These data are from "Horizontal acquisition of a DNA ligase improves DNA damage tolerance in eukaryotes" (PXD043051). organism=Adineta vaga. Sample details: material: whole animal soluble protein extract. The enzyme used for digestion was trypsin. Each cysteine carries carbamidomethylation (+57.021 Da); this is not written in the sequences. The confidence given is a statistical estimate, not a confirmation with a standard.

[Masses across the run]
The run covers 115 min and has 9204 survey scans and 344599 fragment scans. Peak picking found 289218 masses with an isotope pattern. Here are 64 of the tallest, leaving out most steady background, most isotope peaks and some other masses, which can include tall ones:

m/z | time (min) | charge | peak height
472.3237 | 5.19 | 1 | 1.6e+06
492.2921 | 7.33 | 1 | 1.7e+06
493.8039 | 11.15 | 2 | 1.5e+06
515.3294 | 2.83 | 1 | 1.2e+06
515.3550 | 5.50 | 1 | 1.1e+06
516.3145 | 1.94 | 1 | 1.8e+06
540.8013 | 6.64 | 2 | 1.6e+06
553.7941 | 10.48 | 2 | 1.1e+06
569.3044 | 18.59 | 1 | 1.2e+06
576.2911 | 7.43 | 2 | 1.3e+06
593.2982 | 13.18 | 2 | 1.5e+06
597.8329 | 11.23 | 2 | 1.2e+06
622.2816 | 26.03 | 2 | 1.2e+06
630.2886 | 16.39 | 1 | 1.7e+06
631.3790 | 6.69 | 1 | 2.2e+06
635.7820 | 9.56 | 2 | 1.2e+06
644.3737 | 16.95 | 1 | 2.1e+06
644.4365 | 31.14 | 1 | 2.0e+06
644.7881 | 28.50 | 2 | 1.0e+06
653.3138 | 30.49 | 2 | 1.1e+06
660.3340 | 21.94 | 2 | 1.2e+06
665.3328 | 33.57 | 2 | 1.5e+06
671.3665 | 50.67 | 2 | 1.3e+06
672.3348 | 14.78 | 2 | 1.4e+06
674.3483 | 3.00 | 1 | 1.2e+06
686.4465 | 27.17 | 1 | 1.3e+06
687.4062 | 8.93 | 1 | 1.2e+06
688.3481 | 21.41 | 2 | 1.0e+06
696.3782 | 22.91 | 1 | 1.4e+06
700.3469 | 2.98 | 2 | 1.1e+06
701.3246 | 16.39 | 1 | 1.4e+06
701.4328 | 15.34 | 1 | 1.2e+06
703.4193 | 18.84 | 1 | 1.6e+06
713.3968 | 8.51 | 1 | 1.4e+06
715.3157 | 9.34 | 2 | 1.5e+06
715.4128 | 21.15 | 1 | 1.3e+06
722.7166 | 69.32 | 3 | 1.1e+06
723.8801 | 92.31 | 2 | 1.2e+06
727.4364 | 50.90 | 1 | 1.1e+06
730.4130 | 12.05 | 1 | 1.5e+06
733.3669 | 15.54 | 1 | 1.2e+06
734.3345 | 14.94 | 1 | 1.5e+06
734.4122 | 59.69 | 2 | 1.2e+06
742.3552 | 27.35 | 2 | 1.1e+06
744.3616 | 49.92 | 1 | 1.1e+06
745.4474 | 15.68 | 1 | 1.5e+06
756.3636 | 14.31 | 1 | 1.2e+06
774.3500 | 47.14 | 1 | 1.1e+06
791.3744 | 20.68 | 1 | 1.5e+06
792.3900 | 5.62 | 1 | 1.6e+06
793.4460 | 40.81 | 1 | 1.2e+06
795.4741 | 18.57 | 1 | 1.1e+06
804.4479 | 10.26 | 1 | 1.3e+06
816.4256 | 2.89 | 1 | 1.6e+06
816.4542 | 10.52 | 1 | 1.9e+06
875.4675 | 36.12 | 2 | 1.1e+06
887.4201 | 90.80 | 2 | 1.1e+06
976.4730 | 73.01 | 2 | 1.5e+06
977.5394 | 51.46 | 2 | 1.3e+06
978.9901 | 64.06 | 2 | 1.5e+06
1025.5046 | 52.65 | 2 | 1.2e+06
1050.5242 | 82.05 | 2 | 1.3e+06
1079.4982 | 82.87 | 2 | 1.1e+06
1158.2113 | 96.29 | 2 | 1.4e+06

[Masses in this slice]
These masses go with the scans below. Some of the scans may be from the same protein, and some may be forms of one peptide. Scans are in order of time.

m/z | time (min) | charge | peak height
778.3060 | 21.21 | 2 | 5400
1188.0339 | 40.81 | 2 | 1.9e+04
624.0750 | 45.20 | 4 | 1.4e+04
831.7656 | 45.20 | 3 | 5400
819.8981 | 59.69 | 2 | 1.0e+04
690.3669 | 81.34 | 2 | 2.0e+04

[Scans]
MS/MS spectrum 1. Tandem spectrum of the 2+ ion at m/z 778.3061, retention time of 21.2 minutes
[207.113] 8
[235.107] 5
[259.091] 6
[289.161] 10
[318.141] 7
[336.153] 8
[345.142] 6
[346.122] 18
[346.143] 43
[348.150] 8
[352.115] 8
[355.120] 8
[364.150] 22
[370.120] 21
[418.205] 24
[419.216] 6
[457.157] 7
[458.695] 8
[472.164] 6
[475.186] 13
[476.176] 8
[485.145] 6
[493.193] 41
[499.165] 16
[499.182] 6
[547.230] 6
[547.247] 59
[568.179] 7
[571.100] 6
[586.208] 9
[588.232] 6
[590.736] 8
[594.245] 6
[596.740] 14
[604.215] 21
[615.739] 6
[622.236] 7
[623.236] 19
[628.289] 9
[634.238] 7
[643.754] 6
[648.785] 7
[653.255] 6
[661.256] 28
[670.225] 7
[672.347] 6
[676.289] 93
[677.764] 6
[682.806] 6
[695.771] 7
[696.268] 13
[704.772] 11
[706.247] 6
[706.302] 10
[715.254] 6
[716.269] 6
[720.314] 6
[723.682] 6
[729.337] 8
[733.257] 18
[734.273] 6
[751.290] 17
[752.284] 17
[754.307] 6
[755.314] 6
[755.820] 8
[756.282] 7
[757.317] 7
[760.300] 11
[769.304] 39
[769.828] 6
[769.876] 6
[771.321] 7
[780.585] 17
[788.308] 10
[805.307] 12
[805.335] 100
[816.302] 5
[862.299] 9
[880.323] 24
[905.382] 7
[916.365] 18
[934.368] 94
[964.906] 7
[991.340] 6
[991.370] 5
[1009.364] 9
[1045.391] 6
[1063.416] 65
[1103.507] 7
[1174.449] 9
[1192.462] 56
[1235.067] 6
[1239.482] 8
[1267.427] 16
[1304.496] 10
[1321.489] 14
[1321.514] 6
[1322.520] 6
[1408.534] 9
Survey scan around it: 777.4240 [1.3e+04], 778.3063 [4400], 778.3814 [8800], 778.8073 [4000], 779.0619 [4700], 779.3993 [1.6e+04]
Fragment annotation: 207.113 [a2], 235.107 [b2], 259.091 [int EE], 289.161 [y3], 336.153 [a3], 346.122 [int SEE], 346.143 [b3-H2O], 364.150 [b3], 418.205 [y4], 475.186 [b4-H2O], 493.193 [b4], 547.247 [y5], 594.245 [a5], 596.740 [y10++], 622.236 [b5], 661.256 [y11++], 676.289 [y6], 695.771 [y12-H2O++], 696.268 [y12-NH3++], 704.772 [y12++], 769.304 [p-H2O++], 788.308 [y7-NH3], 805.335 [y7], 862.299 [b7-H2O], 880.323 [b7], 916.365 [y8-H2O], 934.368 [y8], 991.340 [b8-H2O], 1009.364 [b8], 1063.416 [y9], 1174.449 [y10-H2O], 1192.462 [y10], 1321.514 [y11], 1322.520 [y11 M+1], 1408.534 [y12]
Peptide: FSEEEEEEEEGGR 0.99
Source protein: Uncharacterized protein (OKA104_LOCUS29759, A0A819NQQ9, Adineta steineri)

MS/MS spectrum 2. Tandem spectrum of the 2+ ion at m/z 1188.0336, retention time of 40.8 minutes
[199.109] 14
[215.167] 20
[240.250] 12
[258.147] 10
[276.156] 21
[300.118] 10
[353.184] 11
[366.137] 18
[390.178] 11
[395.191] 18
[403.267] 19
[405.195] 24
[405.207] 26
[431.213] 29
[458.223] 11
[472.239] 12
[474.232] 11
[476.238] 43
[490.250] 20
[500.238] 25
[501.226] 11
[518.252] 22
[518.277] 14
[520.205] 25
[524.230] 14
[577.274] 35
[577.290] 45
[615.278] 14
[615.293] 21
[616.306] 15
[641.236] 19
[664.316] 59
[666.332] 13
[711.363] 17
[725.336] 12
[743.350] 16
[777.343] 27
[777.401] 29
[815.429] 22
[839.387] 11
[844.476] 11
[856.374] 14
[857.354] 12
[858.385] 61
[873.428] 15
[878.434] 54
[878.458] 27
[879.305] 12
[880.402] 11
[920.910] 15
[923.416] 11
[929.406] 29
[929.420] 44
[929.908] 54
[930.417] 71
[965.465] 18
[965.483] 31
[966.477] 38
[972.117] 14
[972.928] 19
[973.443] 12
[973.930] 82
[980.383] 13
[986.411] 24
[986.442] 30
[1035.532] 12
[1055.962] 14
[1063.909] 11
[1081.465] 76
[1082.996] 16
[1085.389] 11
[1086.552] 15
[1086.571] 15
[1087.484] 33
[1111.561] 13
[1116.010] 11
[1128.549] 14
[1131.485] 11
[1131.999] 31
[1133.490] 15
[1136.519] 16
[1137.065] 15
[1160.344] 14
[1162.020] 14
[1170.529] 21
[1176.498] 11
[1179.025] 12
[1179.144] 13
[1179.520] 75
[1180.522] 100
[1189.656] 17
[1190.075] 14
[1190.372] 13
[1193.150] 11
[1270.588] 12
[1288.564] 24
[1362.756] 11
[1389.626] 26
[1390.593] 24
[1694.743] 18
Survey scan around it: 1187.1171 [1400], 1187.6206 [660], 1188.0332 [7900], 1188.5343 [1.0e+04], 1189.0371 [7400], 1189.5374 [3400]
Fragment annotation: nothing assigned
Peptide: no reliable match

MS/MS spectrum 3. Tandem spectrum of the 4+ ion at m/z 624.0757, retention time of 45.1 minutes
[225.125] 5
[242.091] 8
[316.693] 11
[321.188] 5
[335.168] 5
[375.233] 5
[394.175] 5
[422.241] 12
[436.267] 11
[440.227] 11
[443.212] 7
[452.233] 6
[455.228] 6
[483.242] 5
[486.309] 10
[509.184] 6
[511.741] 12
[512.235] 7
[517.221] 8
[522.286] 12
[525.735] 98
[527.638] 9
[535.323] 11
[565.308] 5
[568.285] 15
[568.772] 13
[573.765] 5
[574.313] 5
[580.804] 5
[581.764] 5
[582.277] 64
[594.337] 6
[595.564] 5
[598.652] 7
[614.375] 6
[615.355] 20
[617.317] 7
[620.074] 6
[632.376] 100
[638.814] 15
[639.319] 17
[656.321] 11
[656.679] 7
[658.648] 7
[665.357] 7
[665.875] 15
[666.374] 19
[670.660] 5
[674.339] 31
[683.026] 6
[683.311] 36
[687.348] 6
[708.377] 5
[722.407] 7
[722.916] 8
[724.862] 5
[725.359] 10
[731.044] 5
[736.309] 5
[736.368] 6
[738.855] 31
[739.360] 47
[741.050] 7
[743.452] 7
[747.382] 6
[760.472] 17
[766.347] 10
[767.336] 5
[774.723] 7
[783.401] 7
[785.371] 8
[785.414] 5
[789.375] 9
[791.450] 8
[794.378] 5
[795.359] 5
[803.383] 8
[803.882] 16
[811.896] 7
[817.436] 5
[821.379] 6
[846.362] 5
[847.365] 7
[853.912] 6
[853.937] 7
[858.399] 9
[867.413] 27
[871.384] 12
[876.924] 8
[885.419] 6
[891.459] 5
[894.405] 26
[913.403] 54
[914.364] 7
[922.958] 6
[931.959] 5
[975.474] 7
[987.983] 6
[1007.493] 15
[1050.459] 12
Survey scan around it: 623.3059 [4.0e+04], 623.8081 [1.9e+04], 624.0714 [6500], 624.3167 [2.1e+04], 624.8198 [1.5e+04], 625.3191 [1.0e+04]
Fragment annotation: 316.693 [y5++], 422.241 [y3], 440.227 [b4], 443.212 [int LAEE], 486.309 [int KPLF], 517.221 [b9-NH3++], 525.735 [b9++], 527.638 [y13+++], 535.323 [y4], 565.308 [y9-NH3++], 568.285 [b5], 573.765 [b10-NH3++], 582.277 [b10++], 615.355 [y5-NH3], 632.376 [y5], 638.814 [b11++], 639.319 [b11++ M+1], 665.875 [y11++], 666.374 [y11++ M+1], 674.339 [b12++], 683.311 [b6], 722.407 [y12++], 738.855 [b13++], 739.360 [b13++ M+1], 743.452 [y6-NH3], 760.472 [y6], 766.347 [b7-H2O], 767.336 [b7-NH3], 794.378 [b14-H2O++], 803.383 [b14++], 803.882 [b14++ M+1], 858.399 [b15-H2O++], 867.413 [b15++], 913.403 [b8], 922.958 [b16-NH3++], 1050.459 [b9]
Peptide: DRPAQDTEHILAEEQKPLFQK 0.99
Source protein: Uncharacterized protein (OKA104_LOCUS29759, A0A819NQQ9, Adineta steineri)

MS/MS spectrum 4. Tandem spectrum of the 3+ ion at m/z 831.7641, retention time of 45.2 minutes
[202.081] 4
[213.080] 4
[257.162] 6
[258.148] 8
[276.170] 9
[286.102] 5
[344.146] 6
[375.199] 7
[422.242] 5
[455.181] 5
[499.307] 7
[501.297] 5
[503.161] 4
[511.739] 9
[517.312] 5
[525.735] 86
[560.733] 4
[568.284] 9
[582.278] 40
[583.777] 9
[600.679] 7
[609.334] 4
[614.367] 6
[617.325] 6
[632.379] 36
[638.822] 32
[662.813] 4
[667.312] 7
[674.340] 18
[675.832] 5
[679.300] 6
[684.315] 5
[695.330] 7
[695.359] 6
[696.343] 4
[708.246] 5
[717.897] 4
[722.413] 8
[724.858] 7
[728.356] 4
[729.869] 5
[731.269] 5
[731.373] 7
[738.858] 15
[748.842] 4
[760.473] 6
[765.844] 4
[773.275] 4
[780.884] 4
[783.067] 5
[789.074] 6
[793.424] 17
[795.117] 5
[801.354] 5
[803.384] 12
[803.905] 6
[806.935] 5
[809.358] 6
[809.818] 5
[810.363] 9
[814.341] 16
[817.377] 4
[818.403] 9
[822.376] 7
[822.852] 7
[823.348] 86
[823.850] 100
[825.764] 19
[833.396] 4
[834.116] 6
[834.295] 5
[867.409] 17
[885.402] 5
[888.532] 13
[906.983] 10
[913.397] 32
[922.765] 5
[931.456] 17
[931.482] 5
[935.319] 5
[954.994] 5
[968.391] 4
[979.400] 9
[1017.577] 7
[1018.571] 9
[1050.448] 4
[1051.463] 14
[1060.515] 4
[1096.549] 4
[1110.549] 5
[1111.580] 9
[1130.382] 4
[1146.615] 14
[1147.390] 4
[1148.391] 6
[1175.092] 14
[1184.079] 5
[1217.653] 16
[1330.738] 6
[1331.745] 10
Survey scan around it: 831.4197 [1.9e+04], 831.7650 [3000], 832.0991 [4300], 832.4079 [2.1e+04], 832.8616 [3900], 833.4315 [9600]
The same neutral mass as scan 3, in a different charge state and at about the same time. The peaks in common include scan 3's b12++, b13++, b14++, b15++, y3, y5, y6 and y12++.
Fragment annotation: 257.162 [y2-H2O], 258.148 [y2-NH3], 422.242 [y3], 517.312 [y4-H2O], 525.735 [b9++], 568.284 [b5], 582.278 [b10++], 609.334 [y10++], 632.379 [y5], 638.822 [b11++], 674.340 [b12++], 722.413 [y12++], 738.858 [b13++], 760.473 [y6], 793.424 [y20+++], 803.384 [b14++], 825.764 [p-H2O+++], 867.409 [b15++], 888.532 [y7], 913.397 [b8], 931.456 [b16++], 954.994 [y16-NH3++], 1017.577 [y8], 1018.571 [y8 M+1], 1111.580 [y19++], 1146.615 [y9], 1217.653 [y10], 1330.738 [y11]
Peptide: DRPAQDTEHILAEEQKPLFQK 0.99
Source protein: Uncharacterized protein (OKA104_LOCUS29759, A0A819NQQ9, Adineta steineri)

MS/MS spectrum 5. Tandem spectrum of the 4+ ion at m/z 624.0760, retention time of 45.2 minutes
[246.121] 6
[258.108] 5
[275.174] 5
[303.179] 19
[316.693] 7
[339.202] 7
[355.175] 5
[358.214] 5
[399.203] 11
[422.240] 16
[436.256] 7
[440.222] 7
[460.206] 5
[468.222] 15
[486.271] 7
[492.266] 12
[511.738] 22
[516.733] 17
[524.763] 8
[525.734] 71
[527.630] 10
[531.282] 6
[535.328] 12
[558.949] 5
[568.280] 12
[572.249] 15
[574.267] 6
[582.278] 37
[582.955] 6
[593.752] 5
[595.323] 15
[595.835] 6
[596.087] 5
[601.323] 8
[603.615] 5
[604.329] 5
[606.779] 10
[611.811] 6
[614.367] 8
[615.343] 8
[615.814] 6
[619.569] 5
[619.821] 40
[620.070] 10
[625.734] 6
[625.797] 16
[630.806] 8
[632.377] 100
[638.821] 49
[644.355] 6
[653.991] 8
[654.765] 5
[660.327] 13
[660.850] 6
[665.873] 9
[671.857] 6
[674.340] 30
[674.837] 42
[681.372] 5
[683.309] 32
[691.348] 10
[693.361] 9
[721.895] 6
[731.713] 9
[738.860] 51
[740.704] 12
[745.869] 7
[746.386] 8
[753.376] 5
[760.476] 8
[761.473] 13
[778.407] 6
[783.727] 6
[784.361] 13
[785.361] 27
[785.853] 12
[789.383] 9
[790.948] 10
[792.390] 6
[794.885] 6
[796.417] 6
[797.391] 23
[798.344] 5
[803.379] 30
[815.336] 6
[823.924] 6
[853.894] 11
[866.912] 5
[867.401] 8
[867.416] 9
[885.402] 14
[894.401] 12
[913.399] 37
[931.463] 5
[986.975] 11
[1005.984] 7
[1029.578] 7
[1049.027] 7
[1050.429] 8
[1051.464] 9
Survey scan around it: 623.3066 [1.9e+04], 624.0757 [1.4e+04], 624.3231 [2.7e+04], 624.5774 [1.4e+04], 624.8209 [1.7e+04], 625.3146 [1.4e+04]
Same precursor as scan 3 and at about the same time. The peaks in common include that scan's b15++, y3, y4, y5, y5++, y6, y11++ and y13+++.
Fragment annotation: 258.108 [int EQ], 275.174 [y2], 316.693 [y5++], 358.214 [int PLF], 422.240 [y3], 436.256 [y7-NH3++], 440.222 [b4], 486.271 [int PLFQ], 516.733 [b9-H2O++], 525.734 [b9++], 527.630 [y13+++], 535.328 [y4], 568.280 [b5], 582.278 [b10++], 604.329 [y15+++], 615.343 [y5-NH3], 619.569 [p-H2O++++], 619.821 [p-NH3++++], 620.070 [p-NH3++++ M+1], 632.377 [y5], 638.821 [b11++], 665.873 [y11++], 674.340 [b12++], 674.837 [b12++ M+1], 683.309 [b6], 691.348 [b18+++], 738.860 [b13++], 760.476 [y6], 784.361 [b7], 790.948 [y13++], 803.379 [b14++], 867.401 [b15++], 885.402 [a8], 913.399 [b8], 931.463 [b16++]
Peptide: DRPAQDTEHILAEEQKPLFQK 0.99
Source protein: Uncharacterized protein (OKA104_LOCUS29759, A0A819NQQ9, Adineta steineri)

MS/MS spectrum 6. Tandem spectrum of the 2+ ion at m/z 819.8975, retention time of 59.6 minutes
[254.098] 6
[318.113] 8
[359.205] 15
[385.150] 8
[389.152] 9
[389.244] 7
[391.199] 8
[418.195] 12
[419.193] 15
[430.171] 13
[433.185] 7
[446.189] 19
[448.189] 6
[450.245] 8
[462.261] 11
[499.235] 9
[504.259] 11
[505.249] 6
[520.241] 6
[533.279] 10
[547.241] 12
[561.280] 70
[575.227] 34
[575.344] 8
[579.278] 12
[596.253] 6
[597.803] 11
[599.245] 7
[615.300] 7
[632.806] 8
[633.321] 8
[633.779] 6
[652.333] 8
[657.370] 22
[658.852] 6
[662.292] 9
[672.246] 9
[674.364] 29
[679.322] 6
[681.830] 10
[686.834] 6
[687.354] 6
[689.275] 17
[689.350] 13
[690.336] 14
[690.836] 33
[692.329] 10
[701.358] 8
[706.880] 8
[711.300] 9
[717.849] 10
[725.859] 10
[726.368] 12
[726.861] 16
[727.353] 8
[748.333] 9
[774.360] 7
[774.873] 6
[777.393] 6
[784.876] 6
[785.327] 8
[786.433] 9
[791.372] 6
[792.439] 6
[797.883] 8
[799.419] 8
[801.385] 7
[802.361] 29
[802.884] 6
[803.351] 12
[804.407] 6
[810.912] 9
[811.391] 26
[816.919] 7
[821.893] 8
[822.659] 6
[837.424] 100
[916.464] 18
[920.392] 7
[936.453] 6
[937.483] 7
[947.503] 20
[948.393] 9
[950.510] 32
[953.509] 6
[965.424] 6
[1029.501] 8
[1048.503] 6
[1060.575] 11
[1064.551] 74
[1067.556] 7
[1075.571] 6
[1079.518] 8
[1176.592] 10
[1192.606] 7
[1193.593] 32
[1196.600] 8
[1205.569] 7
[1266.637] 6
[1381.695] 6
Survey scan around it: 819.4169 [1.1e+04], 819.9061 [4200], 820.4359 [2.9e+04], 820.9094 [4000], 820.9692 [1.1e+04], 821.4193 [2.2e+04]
Fragment annotation: 391.199 [int NIY], 430.171 [int WEN], 446.189 [b4], 504.259 [y4], 520.241 [int ENIY], 561.280 [y5], 575.227 [b5], 672.246 [b6-NH3], 674.364 [y6], 681.830 [y11-NH3++], 689.275 [b6], 690.336 [y11++], 725.859 [y12++], 774.360 [a7], 785.327 [b7-NH3], 791.372 [y13++], 802.361 [b7], 837.424 [y7], 948.393 [b8-NH3], 950.510 [y8], 965.424 [b8], 1064.551 [y9], 1193.593 [y10]
Peptide: GMAWENIYIGFGH(ox)K 0.70
Source protein: Uncharacterized protein (OKA104_LOCUS29759, A0A819NQQ9, Adineta steineri), if the peptide is right

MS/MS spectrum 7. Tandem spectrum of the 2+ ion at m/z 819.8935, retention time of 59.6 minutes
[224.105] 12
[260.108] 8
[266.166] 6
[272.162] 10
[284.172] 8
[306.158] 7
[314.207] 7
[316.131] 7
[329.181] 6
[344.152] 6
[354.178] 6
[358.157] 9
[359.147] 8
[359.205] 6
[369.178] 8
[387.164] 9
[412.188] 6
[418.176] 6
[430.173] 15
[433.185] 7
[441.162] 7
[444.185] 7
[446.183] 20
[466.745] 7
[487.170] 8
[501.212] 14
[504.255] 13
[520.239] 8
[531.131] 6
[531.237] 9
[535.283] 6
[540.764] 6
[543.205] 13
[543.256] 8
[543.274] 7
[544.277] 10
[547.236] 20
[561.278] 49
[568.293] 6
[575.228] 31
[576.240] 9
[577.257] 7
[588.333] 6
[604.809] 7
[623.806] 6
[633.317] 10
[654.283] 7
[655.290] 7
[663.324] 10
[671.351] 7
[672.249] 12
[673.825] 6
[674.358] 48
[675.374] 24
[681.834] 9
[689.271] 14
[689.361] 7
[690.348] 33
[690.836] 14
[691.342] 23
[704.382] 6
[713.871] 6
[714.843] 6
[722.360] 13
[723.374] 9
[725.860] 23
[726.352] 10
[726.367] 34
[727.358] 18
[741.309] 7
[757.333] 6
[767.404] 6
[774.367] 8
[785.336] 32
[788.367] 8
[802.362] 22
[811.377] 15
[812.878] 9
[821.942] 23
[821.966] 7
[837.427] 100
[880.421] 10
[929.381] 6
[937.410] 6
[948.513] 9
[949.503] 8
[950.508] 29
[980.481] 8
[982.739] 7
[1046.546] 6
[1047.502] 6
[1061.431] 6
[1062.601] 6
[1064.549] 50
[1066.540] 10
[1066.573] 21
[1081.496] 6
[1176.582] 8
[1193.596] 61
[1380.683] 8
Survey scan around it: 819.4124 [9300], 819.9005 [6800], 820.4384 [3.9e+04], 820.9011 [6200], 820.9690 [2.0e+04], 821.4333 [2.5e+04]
Fragment annotation: 260.108 [b3], 316.131 [int WE], 387.164 [int AWE], 430.173 [int WEN], 446.183 [b4], 501.212 [int AWEN], 504.255 [y4], 520.239 [int ENIY], 543.256 [int WENI], 547.236 [a5], 561.278 [y5], 575.228 [b5], 672.249 [b6-NH3], 674.358 [y6], 681.834 [y11-NH3++], 689.271 [b6], 690.348 [y11++], 725.860 [y12++], 726.367 [y12++ M+1], 785.336 [b7-NH3], 802.362 [b7], 811.377 [p-NH3++], 837.427 [y7], 950.508 [y8], 1064.549 [y9], 1176.582 [y10-NH3], 1193.596 [y10]
Peptide: GMAWENIYIGFGH(ox)K 0.50
Source protein: Uncharacterized protein (OKA104_LOCUS29759, A0A819NQQ9, Adineta steineri), if the peptide is right

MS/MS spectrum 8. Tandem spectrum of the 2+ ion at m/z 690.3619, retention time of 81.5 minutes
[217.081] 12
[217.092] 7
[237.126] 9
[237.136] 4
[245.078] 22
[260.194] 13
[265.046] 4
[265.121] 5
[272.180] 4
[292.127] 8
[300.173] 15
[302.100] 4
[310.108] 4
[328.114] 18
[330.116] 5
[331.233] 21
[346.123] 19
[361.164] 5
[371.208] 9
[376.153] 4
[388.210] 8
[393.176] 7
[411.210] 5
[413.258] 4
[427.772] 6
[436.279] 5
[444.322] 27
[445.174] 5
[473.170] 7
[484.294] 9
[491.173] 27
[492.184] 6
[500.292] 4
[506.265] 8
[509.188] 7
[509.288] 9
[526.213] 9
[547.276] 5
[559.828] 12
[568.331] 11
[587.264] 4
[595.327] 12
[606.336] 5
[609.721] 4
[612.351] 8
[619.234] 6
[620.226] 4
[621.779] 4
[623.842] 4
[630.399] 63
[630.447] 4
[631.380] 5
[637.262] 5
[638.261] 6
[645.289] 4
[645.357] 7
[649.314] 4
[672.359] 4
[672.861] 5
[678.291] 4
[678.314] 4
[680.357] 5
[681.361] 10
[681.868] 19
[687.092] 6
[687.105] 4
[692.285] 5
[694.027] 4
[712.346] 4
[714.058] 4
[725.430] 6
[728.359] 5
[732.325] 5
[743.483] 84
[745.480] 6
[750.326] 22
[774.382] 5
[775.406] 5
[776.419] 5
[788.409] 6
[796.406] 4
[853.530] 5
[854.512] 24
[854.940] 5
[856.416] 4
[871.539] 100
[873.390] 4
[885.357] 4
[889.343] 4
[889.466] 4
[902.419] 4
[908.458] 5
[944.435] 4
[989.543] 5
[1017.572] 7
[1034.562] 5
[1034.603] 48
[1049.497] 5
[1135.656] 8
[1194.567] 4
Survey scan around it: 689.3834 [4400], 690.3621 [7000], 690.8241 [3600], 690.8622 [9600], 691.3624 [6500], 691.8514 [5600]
Fragment annotation: 217.081 [a2], 237.126 [int TY-CO], 245.078 [b2], 260.194 [y2], 265.121 [int TY], 292.127 [int YQ], 300.173 [int IW], 328.114 [b3-H2O], 331.233 [y3], 346.123 [b3], 371.208 [int WLA], 393.176 [int TYQ], 413.258 [int IWL], 436.279 [y7++], 444.322 [y4], 484.294 [int IWLA], 491.173 [b4-H2O], 506.265 [int TYQI], 509.188 [b4], 509.288 [y8-NH3++], 568.331 [y9++], 619.234 [b5-H2O], 620.226 [b5-NH3], 623.842 [y10-H2O++], 630.399 [y5], 681.361 [p-H2O++], 732.325 [b6-H2O], 743.483 [y6], 750.326 [b6], 854.512 [y7-NH3], 871.539 [y7], 1017.572 [y8-NH3], 1034.603 [y8], 1049.497 [b8], 1135.656 [y9]
Peptide: DETYQIWLALK 0.99
Source protein: a variant or close relative of Uncharacterized protein (OKA104_LOCUS29759, A0A819NQQ9, Adineta steineri)

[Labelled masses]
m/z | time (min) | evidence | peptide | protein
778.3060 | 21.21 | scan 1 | FSEEEEEEEEGGR | Uncharacterized protein (A0A819NQQ9)
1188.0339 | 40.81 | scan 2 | unlabelled | -
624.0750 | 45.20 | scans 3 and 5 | DRPAQDTEHILAEEQKPLFQK | Uncharacterized protein (A0A819NQQ9)
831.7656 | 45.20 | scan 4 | DRPAQDTEHILAEEQKPLFQK | Uncharacterized protein (A0A819NQQ9)
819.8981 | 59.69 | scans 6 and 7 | GMAWENIYIGFGH(ox)K (uncertain) | Uncharacterized protein (A0A819NQQ9), if the peptide is right
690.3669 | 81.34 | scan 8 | DETYQIWLALK | a variant or close relative of Uncharacterized protein (A0A819NQQ9)

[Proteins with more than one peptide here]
- Scans 1, 3, 4, 5 and 8: 3 peptides of Uncharacterized protein (OKA104_LOCUS29759, A0A819NQQ9, Adineta steineri) or of its close relatives. Scans 6 and 7 may belong here too.